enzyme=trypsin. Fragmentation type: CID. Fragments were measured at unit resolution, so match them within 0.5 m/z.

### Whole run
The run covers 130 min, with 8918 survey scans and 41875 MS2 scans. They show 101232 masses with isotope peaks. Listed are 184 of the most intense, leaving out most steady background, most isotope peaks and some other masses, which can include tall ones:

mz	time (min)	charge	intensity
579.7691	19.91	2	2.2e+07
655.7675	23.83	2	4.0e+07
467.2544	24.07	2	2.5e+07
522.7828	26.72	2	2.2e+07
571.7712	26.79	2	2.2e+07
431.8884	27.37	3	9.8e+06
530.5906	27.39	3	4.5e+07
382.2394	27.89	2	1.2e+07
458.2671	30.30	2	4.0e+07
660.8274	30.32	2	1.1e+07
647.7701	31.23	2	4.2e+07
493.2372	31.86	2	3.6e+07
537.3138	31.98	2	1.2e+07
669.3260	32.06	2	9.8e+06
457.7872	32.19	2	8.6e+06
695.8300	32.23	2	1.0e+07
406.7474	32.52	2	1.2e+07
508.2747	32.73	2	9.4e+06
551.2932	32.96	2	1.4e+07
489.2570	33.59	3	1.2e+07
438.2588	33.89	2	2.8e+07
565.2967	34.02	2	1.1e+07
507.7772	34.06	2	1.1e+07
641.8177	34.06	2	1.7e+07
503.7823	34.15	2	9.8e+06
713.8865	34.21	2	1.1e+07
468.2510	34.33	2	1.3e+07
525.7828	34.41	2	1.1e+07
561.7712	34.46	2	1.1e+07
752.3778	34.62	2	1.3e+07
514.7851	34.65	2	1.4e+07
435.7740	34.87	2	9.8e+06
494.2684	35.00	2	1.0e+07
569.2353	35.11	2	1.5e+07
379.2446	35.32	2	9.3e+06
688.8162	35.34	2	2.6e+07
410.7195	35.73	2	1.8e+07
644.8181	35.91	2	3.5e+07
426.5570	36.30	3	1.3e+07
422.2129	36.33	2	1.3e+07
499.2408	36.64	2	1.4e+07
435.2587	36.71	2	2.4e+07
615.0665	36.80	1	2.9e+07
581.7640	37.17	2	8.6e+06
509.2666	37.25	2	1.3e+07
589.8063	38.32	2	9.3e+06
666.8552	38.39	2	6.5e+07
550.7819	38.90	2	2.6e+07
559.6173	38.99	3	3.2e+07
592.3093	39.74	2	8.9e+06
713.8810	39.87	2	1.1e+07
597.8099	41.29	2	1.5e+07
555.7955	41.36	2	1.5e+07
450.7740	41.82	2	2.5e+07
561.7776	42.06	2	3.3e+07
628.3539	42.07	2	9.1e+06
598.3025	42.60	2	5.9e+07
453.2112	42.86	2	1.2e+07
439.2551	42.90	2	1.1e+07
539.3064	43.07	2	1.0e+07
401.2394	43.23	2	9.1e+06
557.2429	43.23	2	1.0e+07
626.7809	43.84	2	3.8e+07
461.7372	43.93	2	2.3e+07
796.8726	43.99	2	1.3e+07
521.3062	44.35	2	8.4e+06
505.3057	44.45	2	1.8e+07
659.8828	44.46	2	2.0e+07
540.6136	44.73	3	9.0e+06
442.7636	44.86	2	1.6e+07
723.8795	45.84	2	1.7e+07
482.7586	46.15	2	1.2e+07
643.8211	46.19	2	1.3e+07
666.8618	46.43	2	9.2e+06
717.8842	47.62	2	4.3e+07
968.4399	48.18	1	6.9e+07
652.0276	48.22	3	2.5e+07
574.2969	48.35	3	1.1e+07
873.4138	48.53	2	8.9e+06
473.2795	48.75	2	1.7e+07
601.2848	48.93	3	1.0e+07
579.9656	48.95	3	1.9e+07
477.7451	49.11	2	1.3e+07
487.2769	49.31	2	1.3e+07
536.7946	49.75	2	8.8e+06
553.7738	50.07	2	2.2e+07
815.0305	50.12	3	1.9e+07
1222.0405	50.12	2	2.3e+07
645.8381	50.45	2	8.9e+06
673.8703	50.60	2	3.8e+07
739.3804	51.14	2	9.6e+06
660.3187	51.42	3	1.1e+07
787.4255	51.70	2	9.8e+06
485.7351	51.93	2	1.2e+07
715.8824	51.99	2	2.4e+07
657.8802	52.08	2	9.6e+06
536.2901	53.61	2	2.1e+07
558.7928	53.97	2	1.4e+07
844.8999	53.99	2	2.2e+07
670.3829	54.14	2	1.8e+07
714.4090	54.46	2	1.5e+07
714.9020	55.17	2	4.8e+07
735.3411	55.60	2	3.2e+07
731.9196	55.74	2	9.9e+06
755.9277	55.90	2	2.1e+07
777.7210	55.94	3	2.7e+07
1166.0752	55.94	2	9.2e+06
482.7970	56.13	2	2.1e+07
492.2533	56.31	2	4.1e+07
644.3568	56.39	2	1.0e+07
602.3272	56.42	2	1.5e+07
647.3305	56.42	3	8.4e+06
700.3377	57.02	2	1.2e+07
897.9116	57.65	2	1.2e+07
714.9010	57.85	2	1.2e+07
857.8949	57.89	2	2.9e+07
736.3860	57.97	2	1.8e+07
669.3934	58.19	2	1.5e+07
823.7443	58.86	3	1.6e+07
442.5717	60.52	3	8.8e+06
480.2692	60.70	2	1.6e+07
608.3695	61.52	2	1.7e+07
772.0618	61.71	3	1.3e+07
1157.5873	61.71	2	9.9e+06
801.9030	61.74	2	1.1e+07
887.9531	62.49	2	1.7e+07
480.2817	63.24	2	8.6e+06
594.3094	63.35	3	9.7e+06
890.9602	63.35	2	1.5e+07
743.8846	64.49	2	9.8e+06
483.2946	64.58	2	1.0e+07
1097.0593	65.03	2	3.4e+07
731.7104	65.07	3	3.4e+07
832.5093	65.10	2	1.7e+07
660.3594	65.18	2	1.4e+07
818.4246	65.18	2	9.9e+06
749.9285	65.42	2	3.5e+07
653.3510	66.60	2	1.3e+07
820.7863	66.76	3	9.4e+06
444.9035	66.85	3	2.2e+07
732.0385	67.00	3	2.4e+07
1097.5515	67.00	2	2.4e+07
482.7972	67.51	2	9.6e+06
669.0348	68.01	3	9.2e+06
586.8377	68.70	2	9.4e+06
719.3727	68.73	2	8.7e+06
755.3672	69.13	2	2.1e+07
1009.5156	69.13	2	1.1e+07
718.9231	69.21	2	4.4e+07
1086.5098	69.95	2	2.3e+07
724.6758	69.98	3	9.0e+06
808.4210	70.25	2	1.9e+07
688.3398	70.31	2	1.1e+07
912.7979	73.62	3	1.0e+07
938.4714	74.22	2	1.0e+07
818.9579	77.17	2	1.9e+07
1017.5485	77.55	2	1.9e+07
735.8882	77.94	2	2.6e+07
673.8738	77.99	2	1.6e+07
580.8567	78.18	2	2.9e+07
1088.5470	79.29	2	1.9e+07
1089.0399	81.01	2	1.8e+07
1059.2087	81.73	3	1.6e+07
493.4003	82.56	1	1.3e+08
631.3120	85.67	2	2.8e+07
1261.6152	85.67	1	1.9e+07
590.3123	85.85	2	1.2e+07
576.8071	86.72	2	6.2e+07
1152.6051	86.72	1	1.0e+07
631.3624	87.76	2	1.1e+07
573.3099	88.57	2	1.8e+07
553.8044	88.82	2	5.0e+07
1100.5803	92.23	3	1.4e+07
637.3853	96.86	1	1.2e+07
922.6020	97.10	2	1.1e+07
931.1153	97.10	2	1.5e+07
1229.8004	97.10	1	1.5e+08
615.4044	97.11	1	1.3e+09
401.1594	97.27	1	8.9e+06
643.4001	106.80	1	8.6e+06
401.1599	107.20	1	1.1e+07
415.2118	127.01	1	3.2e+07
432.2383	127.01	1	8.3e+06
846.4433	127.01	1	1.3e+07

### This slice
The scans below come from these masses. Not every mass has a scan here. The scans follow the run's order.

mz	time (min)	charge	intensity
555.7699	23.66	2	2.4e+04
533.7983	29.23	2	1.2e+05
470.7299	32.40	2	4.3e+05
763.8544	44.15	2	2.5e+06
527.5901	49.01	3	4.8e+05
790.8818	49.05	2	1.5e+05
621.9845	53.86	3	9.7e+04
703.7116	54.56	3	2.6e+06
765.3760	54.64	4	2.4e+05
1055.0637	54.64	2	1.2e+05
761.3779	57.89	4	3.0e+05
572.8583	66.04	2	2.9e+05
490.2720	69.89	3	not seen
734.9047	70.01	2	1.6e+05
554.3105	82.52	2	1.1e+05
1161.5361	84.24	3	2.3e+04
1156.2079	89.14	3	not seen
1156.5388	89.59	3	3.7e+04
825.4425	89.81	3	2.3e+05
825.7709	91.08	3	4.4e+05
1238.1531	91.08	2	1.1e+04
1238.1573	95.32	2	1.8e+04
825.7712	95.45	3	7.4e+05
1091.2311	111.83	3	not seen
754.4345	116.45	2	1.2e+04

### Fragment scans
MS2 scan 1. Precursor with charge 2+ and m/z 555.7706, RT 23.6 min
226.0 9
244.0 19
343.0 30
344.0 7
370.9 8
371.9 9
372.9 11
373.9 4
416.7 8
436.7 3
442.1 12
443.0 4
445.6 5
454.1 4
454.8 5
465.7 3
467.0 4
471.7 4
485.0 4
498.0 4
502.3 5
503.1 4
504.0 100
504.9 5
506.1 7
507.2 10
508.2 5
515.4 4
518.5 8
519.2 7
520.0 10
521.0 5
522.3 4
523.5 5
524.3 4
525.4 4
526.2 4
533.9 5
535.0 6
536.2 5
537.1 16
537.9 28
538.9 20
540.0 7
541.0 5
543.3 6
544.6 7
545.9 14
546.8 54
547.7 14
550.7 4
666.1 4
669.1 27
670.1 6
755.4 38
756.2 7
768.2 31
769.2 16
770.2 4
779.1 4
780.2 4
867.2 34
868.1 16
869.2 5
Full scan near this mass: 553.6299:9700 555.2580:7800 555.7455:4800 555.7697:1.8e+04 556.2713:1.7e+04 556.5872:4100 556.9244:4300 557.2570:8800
Peaks accounted for:
506.1 y4
669.1 y5
768.2 y6
867.2 y7
244.0 b2
343.0 b3
442.1 b4
226.0 b2-H2O
546.8 parent-H2O^2
443.0 b4+i
670.1 y5+i
769.2 y6+i
868.1 y7+i
Shortlist:
1. NEVVYEETK [0.85]

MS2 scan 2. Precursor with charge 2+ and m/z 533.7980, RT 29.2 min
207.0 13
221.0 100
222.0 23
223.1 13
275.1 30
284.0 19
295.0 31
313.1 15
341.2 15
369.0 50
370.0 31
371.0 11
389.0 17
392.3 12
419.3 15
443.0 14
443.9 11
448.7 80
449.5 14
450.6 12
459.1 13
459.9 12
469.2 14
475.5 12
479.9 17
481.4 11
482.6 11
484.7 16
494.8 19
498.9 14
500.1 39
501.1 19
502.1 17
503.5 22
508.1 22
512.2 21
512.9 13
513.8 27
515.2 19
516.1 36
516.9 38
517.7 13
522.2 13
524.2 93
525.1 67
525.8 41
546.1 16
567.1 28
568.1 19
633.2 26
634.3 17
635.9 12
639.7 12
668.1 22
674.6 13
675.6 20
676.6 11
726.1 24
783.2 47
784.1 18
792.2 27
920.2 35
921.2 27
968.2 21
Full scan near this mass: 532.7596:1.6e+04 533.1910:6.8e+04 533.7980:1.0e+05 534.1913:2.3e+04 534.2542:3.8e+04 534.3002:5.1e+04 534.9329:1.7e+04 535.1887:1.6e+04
Peaks accounted for:
275.1 y2
500.1 y4
726.1 y6
783.2 y7
392.3 y7^2
448.7 y8^2
284.0 b3
341.2 b4
567.1 b6
792.2 b8
920.2 b9
313.1 a4
784.1 y7+i
Shortlist:
1. GILGPEPQKQ [0.95]

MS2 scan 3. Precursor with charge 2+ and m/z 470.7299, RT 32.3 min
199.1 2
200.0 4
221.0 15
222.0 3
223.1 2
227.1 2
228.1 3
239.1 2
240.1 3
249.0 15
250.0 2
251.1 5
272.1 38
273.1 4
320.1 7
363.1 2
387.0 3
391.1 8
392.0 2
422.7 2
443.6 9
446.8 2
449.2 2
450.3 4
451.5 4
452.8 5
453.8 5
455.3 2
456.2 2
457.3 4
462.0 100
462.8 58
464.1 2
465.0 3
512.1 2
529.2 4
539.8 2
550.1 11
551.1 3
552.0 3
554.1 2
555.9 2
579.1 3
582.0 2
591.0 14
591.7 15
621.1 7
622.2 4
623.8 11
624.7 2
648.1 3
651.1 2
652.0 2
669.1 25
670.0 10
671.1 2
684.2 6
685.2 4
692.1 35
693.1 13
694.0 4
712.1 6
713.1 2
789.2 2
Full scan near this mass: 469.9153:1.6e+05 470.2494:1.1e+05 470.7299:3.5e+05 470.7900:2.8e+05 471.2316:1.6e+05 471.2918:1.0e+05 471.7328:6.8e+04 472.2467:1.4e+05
Peaks accounted for:
272.1 y2
387.0 y3
550.1 y4
621.1 y5
692.1 y6
249.0 b2
320.1 b3
391.1 b4
554.1 b5
669.1 b6
651.1 b6-H2O
221.0 a2
462.0 parent-H2O^2
392.0 b4+i
551.1 y4+i
670.0 b6+i
693.1 y6+i
Shortlist:
1. TFAAYDPR [0.99]

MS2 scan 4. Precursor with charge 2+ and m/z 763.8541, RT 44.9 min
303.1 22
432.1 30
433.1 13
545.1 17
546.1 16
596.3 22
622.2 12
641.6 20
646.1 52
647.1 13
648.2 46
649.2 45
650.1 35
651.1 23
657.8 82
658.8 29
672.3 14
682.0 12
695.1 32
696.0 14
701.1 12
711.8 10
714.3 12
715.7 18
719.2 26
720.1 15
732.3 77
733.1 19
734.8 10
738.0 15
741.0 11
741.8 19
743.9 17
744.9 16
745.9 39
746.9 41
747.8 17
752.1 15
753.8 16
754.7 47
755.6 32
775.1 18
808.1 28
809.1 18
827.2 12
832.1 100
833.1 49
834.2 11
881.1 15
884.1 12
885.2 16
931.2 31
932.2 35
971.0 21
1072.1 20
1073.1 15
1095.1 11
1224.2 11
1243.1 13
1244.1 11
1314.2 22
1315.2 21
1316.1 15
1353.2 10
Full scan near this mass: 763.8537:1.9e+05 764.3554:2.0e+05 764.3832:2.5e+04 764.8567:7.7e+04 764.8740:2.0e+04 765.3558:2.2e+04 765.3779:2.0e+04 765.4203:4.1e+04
Peaks accounted for:
648.2 y5
808.1 y6
971.0 y7
1072.1 y8
719.2 b6
701.1 b6-H2O
754.7 parent-H2O^2
720.1 b6+i
809.1 y6+i
1073.1 y8+i
Shortlist:
1. ILEVTYC(cam)PDC(cam)TR [0.45]
2. LLEVTYC(cam)PDC(cam)TR [0.45]

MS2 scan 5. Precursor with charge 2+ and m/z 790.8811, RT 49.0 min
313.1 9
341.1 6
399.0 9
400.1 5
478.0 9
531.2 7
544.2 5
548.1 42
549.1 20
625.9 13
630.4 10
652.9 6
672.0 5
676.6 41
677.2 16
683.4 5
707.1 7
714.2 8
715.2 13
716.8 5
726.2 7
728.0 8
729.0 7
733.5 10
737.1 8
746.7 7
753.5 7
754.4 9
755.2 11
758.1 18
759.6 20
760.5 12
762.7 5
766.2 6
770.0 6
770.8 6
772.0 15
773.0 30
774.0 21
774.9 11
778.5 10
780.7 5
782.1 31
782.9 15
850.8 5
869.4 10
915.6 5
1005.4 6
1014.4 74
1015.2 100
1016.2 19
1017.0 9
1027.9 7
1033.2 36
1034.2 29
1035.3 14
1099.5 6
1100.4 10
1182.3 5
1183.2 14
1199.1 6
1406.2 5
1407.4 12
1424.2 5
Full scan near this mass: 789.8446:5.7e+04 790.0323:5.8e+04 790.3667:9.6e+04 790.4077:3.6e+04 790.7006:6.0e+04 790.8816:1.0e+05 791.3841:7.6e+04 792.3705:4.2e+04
Peaks accounted for:
548.1 y4
1182.3 y9
399.0 b3
755.2 b6
1033.2 b8
1407.4 y11-NH3
1015.2 b8-H2O
782.1 parent-H2O^2
549.1 y4+i
1016.2 b8-H2O+i
1034.2 b8+i
Shortlist:
1. RIEC(cam)PVYDMIER [0.90]

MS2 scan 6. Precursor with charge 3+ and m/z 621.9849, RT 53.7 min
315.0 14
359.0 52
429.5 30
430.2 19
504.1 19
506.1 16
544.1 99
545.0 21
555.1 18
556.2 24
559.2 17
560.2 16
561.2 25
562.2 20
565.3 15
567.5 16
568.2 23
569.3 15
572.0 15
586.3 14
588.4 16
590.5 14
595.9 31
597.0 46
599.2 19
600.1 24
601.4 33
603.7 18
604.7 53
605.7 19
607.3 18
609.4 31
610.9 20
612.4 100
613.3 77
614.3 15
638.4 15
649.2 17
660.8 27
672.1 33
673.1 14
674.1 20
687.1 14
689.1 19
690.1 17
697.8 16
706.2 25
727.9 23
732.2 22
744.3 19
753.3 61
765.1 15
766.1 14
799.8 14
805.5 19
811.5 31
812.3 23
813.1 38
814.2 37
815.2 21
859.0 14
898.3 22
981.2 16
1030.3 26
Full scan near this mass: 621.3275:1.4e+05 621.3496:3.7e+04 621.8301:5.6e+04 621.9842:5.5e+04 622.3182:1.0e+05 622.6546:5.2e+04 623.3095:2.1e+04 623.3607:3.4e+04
Peaks accounted for:
359.0 y3
544.1 y5
672.1 y6
429.5 y7^2
567.5 y9^2
649.2 y10^2
811.5 y13^2
597.0 b9^2
660.8 b10^2
753.3 b12^2
545.0 y5+i
673.1 y6+i
Shortlist:
1. LKPEVYEFWQGQPSR [0.98]

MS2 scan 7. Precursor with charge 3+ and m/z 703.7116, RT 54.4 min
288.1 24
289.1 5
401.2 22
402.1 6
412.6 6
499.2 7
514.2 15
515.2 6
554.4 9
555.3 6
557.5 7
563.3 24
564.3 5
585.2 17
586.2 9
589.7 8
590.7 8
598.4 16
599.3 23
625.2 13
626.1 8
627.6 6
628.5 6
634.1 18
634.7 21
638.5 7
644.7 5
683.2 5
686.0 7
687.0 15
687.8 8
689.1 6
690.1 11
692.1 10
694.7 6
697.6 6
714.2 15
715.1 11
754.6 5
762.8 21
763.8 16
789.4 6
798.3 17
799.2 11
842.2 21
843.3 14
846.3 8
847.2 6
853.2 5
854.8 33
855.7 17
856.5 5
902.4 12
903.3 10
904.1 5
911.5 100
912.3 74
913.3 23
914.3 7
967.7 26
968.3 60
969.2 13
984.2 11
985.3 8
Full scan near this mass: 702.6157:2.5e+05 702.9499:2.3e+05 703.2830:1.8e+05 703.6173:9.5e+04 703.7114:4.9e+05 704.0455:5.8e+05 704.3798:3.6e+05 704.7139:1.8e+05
Peaks accounted for:
288.1 y2
401.2 y3
514.2 y4
585.2 y5
714.2 y6
842.2 y7
499.2 b9^2
563.3 b10^2
634.1 b12^2
762.8 b14^2
798.3 b15^2
968.3 b18^2
554.4 b10-H2O^2
589.7 b11-H2O^2
625.2 b12-H2O^2
854.8 b16^2 or y15^2
902.4 b17-H2O^2 or y17-H2O^2
911.5 y17^2 or b17^2
515.2 y4+i
843.3 y7+i
Shortlist:
1. TWGGRPENVQAAQEALLIR [0.99]

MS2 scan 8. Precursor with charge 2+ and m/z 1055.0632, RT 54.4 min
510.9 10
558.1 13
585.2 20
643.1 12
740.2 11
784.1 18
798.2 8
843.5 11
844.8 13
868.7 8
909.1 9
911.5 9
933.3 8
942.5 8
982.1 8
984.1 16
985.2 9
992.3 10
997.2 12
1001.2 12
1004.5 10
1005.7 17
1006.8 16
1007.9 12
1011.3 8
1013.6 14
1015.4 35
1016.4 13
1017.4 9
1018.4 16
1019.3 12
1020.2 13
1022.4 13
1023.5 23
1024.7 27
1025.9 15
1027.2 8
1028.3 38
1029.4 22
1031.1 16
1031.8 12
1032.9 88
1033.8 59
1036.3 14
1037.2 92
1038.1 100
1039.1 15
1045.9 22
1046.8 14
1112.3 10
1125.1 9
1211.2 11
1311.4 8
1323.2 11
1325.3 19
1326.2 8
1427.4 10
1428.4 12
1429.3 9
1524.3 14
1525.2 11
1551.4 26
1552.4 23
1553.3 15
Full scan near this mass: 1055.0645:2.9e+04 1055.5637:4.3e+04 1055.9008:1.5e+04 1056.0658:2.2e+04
Peaks accounted for:
585.2 y5
984.1 y9
1112.3 y10
1325.3 y12
1551.4 y14
558.1 b5
784.1 b7
997.2 b9
1125.1 b10
1524.3 b14
1045.9 parent-H2O^2
985.2 y9+i
1326.2 y12+i
1525.2 b14+i
1552.4 y14+i
Shortlist:
1. TWGGRPENVQAAQEALLIR [0.90]

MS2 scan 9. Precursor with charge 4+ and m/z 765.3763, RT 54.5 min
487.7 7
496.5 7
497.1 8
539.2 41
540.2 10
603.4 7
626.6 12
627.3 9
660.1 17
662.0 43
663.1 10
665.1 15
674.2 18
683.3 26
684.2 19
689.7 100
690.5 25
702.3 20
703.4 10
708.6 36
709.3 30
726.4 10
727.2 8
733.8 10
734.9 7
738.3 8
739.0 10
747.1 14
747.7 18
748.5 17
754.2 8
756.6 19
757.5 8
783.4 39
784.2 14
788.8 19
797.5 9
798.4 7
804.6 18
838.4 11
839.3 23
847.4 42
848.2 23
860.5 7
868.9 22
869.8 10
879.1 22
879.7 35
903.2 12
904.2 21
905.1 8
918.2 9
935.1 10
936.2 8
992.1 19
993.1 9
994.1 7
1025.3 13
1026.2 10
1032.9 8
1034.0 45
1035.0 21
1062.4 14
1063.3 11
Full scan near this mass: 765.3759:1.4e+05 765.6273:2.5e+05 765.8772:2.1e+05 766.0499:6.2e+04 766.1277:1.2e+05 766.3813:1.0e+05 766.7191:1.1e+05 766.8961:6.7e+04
Peaks accounted for:
690.5 y6
662.0 y12^2
726.4 y13^2
783.4 y14^2
847.4 y15^2
904.2 y16^2
1034.0 y18^2
689.7 y18^3
804.6 b14^2
868.9 b15^2
754.2 b7-H2O
Shortlist:
1. M(ox)HLSATDYGPYLQNEPSPLHTTTLVEK [0.90]

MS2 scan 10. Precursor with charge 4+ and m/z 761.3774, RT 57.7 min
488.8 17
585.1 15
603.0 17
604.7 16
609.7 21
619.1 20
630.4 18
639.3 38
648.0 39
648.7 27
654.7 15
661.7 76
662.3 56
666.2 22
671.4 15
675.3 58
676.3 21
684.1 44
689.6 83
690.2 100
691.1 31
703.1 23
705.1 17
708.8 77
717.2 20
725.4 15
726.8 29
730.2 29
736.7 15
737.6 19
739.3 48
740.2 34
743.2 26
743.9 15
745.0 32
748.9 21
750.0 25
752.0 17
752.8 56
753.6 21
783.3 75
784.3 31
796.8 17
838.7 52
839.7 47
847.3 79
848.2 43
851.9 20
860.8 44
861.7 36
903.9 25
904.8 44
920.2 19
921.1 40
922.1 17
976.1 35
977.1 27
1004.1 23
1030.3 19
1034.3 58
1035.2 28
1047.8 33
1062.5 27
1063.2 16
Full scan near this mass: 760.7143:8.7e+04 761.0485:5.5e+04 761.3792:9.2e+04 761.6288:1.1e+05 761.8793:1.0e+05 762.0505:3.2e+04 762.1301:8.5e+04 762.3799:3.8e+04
Relative to scan 9, the neutral mass is about 16.00 Da lighter. Shared peaks include that scan's y13^2, y14^2, y15^2, y16^2 and y18^2. Shifted by that mass, divided by the ion's charge: scan 9's b15^2 to 860.8.
Peaks accounted for:
726.8 y13^2
783.3 y14^2
847.3 y15^2
903.9 y16^2
1034.3 y18^2
1062.5 y19^2
708.8 y19^3
488.8 b9^2
675.3 b12^2
739.3 b13^2
860.8 b15^2
Shortlist:
1. MHLSATDYGPYLQNEPSPLHTTTLVEK [0.90]

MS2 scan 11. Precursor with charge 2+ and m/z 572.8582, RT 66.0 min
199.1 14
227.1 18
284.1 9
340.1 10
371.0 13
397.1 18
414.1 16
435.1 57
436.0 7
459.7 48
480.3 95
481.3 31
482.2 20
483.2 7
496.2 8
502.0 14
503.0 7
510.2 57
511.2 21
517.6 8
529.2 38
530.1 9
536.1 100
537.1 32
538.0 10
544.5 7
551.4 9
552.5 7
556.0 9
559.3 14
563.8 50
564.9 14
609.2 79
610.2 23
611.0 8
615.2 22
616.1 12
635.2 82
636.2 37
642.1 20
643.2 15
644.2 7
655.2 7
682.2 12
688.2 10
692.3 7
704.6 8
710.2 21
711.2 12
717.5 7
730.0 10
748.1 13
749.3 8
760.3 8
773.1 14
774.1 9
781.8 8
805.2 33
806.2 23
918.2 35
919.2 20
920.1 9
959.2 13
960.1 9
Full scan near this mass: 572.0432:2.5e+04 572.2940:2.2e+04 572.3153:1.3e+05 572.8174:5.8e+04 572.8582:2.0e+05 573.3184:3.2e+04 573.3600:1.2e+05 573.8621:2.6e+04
Peaks accounted for:
435.1 y3
536.1 y4
635.2 y5
748.1 y6
805.2 y7
918.2 y8
459.7 y8^2
227.1 b2
340.1 b3
397.1 b4
510.2 b5
609.2 b6
710.2 b7
692.3 b7-H2O
199.1 a2
563.8 parent-H2O^2
436.0 y3+i
511.2 b5+i
537.1 y4+i
610.2 b6+i
636.2 y5+i
711.2 b7+i
749.3 y6+i
919.2 y8+i
Shortlist:
1. LLLGLVTPYR [0.99]

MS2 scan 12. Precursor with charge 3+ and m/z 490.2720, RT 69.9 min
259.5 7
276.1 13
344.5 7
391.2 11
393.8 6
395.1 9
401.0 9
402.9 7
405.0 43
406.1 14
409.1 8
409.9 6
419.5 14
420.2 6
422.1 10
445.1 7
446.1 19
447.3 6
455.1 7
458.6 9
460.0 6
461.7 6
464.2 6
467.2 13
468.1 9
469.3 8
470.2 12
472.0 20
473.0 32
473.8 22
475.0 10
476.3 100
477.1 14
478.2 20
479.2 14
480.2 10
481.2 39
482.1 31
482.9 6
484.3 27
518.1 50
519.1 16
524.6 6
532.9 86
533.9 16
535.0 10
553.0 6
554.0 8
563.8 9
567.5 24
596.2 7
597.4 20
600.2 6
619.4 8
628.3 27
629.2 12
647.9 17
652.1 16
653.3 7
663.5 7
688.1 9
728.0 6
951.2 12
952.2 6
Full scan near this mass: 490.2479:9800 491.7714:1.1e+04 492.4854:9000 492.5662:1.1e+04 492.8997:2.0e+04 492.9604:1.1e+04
Peaks accounted for:
276.1 y2
405.0 y3
518.1 y4
259.5 y4^2
688.1 y6
344.5 y6^2
409.1 y7^2
458.6 y8^2
563.8 y10^2
628.3 y11^2
553.0 b5
652.1 b6
391.2 b7^2
419.5 b8^2
951.2 b9
476.3 b9^2
532.9 b10^2
597.4 b11^2
647.9 b12^2
422.1 b4-H2O
467.2 b9-H2O^2
484.3 parent-H2O^3
406.1 y3+i
519.1 y4+i
653.3 b6+i
952.2 b9+i
Shortlist:
1. NVEPLVEGLLETR [0.99]

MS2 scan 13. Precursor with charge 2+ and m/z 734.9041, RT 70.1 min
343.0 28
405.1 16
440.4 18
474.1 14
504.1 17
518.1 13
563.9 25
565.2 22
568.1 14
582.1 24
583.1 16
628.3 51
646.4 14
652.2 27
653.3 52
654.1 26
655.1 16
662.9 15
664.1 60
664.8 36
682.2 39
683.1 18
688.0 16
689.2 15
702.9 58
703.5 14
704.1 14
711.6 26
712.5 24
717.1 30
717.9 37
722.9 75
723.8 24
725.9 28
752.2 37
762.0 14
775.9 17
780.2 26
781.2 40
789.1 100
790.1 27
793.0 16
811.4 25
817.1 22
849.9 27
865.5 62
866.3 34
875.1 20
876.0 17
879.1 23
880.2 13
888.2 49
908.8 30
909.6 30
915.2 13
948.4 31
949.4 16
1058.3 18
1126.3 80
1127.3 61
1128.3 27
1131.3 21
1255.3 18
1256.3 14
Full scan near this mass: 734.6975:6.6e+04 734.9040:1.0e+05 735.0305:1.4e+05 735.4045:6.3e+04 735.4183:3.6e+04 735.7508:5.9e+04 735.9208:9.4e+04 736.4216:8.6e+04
Same neutral mass as scan 12, in a different charge state and at about the same time. The peaks in common include scan 12's b6, y3, y4, y10^2 and y11^2.
Peaks accounted for:
405.1 y3
518.1 y4
817.1 y7
1126.3 y10
563.9 y10^2
628.3 y11^2
343.0 b3
652.2 b6
781.2 b7
725.9 parent-H2O^2
1127.3 y10+i
Shortlist:
1. NVEPLVEGLLETR [0.99]

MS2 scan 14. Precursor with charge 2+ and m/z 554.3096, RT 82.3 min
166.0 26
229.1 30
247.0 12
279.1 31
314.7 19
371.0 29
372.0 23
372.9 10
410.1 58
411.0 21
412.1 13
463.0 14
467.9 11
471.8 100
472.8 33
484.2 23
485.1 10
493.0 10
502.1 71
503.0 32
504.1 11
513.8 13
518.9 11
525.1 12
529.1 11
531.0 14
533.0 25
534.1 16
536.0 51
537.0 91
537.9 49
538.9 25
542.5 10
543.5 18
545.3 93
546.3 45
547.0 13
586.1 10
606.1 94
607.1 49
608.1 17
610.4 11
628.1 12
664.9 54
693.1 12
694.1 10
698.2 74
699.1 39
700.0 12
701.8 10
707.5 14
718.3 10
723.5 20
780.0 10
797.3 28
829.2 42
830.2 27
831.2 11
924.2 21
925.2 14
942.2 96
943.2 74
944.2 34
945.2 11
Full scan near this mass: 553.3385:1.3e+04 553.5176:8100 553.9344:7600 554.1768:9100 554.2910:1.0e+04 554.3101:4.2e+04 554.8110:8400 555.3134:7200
Peaks accounted for:
166.0 y1
279.1 y2
410.1 y3
606.1 y5
693.1 y6
502.1 b5
698.2 b7
829.2 b8
942.2 b9
484.2 b5-H2O
545.3 parent-H2O^2
411.0 y3+i
485.1 b5-H2O+i
503.0 b5+i
607.1 y5+i
699.1 b7+i
830.2 b8+i
943.2 b9+i
Shortlist:
1. LITSSPVMLF [0.99]

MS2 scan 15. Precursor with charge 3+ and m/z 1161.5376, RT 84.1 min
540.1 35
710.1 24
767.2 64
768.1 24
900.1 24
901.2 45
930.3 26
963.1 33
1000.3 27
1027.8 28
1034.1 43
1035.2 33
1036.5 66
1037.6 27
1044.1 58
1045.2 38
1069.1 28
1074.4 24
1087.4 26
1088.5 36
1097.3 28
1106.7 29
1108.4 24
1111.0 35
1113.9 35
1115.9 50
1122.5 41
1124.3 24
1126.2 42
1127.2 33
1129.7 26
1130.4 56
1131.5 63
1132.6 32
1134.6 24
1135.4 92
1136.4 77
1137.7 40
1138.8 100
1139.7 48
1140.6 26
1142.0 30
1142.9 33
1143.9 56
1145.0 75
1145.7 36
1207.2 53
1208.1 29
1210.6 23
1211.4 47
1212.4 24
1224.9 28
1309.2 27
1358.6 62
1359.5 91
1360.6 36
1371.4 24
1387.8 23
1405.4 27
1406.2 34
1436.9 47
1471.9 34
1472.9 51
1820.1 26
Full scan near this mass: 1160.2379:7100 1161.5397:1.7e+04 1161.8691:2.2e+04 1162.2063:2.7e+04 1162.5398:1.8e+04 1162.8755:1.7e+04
Peaks accounted for:
540.1 y4
710.1 y6
767.2 y7
930.3 y8
1044.1 y9
1207.2 y10
1224.9 y21^2
963.1 b8
1034.1 b9
1138.8 b20^2
1358.6 b23^2
1436.9 b25^2
1471.9 b26^2
901.2 b16-H2O^2
1129.7 b20-H2O^2 or b20-NH3^2
768.1 y7+i
1035.2 b9+i
1045.2 y9+i
1208.1 y10+i
Shortlist:
1. YTIAM(ox)M(ox)GYAPEEETTVLELTYNYGVAEYTK [0.90]

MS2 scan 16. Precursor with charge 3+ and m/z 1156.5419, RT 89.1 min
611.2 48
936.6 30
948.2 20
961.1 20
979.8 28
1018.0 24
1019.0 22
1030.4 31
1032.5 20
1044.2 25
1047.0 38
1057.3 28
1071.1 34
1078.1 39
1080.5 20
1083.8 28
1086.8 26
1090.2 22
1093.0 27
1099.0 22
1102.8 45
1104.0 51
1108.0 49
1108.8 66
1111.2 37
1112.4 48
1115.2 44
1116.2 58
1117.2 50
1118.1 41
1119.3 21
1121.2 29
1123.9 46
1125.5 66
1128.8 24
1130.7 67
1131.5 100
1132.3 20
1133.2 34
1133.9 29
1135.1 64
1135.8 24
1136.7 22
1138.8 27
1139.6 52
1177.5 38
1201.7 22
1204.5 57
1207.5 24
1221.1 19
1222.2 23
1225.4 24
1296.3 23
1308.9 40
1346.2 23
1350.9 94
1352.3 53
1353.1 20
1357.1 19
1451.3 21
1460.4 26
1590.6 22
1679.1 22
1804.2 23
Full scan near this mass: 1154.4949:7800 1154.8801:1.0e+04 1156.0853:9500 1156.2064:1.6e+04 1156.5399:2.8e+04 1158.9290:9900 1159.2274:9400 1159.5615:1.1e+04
Peaks accounted for:
611.2 y5
1207.5 y10
1112.4 y19^2
1225.4 y21^2
1130.7 b20^2
1350.9 b23^2
1071.1 b19-H2O^2
Shortlist:
1. YTIAMM(ox)GYAPEEETTVLELTYNYGVAEYTK at M+1 [0.30]
2. YTIAM(ox)MGYAPEEETTVLELTYNYGVAEYTK at M+1 [0.30]

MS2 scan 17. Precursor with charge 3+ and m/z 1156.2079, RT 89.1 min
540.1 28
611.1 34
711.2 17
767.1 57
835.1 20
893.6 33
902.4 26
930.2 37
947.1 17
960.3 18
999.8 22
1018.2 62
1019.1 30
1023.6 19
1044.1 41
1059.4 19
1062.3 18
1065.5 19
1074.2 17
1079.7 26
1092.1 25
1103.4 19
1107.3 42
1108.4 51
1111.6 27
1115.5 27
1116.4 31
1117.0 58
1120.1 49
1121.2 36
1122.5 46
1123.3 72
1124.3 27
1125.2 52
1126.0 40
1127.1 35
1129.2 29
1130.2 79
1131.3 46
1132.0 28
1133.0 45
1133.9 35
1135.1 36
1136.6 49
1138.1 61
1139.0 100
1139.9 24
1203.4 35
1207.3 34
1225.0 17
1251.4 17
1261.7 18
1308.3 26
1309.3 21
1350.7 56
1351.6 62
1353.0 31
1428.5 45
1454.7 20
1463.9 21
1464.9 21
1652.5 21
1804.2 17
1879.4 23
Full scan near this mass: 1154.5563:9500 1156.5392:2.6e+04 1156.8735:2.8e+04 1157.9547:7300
Peaks accounted for:
540.1 y4
611.1 y5
767.1 y7
930.2 y8
1044.1 y9
1207.3 y10
1308.3 y11
711.2 y12^2
1111.6 y19^2
1225.0 y21^2
1652.5 y29^2
947.1 b8
1018.2 b9
902.4 b16^2
1023.6 b18^2
1079.7 b19^2
1130.2 b20^2
1350.7 b23^2
1428.5 b25^2
1463.9 b26^2
1251.4 y22-H2O^2
1103.4 y19-NH3^2 or y19-H2O^2
1019.1 b9+i
1309.3 y11+i
Shortlist:
1. YTIAMM(ox)GYAPEEETTVLELTYNYGVAEYTK [0.45]
2. YTIAM(ox)MGYAPEEETTVLELTYNYGVAEYTK [0.45]

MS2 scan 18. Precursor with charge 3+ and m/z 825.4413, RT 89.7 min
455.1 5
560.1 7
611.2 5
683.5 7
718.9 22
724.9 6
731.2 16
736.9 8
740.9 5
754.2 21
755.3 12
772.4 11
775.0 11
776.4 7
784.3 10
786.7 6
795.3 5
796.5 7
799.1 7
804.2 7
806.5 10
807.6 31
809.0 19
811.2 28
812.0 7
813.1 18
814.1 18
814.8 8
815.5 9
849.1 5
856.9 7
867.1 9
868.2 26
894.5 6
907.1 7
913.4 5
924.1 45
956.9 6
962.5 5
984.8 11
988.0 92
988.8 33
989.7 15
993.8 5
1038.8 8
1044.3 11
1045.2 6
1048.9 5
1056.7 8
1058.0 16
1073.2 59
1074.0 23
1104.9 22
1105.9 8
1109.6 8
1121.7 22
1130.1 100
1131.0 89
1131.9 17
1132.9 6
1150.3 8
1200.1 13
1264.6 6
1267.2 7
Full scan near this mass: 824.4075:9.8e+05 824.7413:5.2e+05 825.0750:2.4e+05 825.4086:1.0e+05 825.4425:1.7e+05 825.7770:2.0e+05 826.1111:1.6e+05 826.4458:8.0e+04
Peaks accounted for:
683.5 y12^2
718.9 y13^2
811.2 y15^2
924.1 y17^2
988.0 y18^2
1073.2 y20^2
1130.1 y21^2
1109.6 b11
784.3 b15^2
775.0 b15-H2O^2
754.2 y14^2 or y21^3
Shortlist:
1. SQNGIQLLLAAEQEAQHIVNAAR [0.99]

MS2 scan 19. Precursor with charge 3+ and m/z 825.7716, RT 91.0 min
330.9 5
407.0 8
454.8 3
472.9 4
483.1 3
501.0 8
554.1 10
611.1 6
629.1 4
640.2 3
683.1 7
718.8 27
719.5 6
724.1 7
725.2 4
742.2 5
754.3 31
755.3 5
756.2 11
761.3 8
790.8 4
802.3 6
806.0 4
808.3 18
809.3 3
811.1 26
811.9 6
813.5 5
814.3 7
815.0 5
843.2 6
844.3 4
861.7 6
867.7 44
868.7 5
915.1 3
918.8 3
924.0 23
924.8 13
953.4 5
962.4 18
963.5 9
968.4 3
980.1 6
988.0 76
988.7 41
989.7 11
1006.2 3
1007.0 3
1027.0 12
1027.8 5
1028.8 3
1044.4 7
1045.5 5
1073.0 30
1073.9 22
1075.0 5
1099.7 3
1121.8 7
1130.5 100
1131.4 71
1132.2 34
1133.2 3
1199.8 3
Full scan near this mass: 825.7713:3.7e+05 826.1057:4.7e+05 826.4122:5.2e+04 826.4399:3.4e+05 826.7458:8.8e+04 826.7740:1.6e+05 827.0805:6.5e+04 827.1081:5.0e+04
Compared with scan 18, this peptide measures about 0.99 Da heavier. The peaks in common include scan 18's y13^2, y15^2, y17^2, y18^2, y20^2 and y21^2.
Peaks accounted for:
718.8 y13^2
811.1 y15^2
867.7 y16^2
924.0 y17^2
988.0 y18^2
1073.0 y20^2
1130.5 y21^2
962.4 y9-NH3
407.0 y11-H2O^3
754.3 y14^2 or y21^3
963.5 y9-NH3+i
Shortlist:
1. SQN(deam)GIQLLLAAEQEAQHIVNAAR [0.95]

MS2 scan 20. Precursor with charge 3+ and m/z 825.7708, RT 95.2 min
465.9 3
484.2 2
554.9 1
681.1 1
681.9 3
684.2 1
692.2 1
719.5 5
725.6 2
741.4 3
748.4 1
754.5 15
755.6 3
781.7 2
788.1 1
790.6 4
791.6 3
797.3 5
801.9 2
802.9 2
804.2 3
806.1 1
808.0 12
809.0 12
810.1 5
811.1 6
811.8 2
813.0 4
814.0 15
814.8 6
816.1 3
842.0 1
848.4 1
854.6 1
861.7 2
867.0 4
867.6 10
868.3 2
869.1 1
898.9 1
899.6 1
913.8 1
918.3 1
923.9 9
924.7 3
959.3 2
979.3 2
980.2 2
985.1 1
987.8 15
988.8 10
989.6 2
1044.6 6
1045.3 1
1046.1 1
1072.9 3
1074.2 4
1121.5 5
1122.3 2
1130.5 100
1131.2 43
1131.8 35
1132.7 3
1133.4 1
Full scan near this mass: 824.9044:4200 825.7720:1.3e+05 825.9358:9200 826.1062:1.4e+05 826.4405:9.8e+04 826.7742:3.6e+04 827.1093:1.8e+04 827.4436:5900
Same precursor as scan 19, but 4 min later. Shared peaks include that scan's y15^2, y16^2, y17^2, y18^2 and y21^2.
Peaks accounted for:
754.5 y14^2
811.1 y15^2
867.6 y16^2
923.9 y17^2
987.8 y18^2
1044.6 y19^2
1130.5 y21^2
Shortlist:
1. SQN(deam)GIQLLLAAEQEAQHIVNAAR [0.80]

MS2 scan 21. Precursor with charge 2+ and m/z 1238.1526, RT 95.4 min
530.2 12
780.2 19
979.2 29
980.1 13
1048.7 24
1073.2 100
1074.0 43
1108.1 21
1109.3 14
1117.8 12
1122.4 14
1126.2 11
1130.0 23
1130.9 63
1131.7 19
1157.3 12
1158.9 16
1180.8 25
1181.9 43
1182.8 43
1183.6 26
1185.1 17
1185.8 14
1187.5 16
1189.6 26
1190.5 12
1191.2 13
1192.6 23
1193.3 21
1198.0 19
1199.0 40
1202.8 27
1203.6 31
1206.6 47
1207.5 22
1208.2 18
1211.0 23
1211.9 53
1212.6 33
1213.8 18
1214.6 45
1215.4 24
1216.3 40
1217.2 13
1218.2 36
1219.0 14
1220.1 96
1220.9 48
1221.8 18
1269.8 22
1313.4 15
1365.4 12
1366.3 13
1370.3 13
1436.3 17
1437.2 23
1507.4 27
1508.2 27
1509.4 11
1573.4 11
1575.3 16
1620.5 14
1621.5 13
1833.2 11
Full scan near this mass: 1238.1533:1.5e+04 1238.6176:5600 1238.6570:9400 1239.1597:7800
Peaks accounted for:
530.2 y5
780.2 y7
979.2 y9
1365.4 y12
1436.3 y13
1507.4 y14
1620.5 y15
1073.2 y20^2
1130.9 y21^2
980.1 y9+i
1508.2 y14+i
1621.5 y15+i
Shortlist:
1. SQN(deam)GIQLLLAAEQEAQHIVNAAR [0.45]

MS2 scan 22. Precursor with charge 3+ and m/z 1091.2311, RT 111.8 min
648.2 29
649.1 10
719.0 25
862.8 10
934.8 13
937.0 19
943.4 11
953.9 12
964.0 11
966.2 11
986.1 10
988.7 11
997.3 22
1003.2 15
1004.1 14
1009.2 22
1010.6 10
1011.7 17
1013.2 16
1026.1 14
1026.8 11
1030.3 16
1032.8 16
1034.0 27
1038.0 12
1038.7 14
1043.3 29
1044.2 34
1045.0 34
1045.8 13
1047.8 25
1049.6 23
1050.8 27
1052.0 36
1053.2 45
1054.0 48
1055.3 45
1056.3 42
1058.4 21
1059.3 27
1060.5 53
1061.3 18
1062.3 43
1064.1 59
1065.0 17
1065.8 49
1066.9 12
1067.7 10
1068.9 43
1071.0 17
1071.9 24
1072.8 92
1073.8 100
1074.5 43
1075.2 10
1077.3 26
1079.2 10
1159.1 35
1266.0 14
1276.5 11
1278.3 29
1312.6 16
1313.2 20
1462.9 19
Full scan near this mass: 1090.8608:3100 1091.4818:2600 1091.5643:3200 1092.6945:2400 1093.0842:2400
Peaks accounted for:
648.2 y5
1060.5 y20^2
1054.0 b22^2
1312.6 b28^2
1159.1 b25-H2O^2
649.1 y5+i
Shortlist:
1. GVAVAGVDGEPVTLTEPISEAIASAFAAWLSDK [0.30]

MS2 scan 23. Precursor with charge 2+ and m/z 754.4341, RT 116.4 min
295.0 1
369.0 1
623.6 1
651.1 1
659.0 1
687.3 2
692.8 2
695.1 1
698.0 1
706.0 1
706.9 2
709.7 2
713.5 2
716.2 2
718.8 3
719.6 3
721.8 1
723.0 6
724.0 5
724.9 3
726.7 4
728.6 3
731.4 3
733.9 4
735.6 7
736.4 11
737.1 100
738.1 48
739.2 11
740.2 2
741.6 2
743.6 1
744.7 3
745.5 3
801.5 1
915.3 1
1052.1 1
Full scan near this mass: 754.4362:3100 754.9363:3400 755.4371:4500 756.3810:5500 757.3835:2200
Peaks accounted for: none
Shortlist: unidentified

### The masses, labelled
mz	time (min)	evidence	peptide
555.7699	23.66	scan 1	NEVVYEETK
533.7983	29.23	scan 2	GILGPEPQKQ
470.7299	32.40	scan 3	TFAAYDPR
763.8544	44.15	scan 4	ILEVTYC(cam)PDC(cam)TR (I or L uncertain)
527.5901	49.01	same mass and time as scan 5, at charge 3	RIEC(cam)PVYDMIER
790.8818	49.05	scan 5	RIEC(cam)PVYDMIER
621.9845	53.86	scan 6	LKPEVYEFWQGQPSR
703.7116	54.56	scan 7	TWGGRPENVQAAQEALLIR
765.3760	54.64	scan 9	M(ox)HLSATDYGPYLQNEPSPLHTTTLVEK
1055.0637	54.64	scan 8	TWGGRPENVQAAQEALLIR
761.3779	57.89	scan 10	MHLSATDYGPYLQNEPSPLHTTTLVEK
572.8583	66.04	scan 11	LLLGLVTPYR
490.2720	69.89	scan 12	NVEPLVEGLLETR
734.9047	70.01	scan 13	NVEPLVEGLLETR
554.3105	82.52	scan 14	LITSSPVMLF
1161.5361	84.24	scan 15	YTIAM(ox)M(ox)GYAPEEETTVLELTYNYGVAEYTK
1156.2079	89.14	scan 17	YTIAMM(ox)GYAPEEETTVLELTYNYGVAEYTK (site uncertain)
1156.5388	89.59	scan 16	YTIAMM(ox)GYAPEEETTVLELTYNYGVAEYTK at M+1 (only a guess)
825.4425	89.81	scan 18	SQNGIQLLLAAEQEAQHIVNAAR
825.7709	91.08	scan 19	SQN(deam)GIQLLLAAEQEAQHIVNAAR
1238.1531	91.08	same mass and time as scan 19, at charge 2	SQN(deam)GIQLLLAAEQEAQHIVNAAR
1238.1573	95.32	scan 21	SQN(deam)GIQLLLAAEQEAQHIVNAAR (only a guess)
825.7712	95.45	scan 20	SQN(deam)GIQLLLAAEQEAQHIVNAAR (uncertain)
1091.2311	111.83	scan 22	GVAVAGVDGEPVTLTEPISEAIASAFAAWLSDK (only a guess)
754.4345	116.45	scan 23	not assigned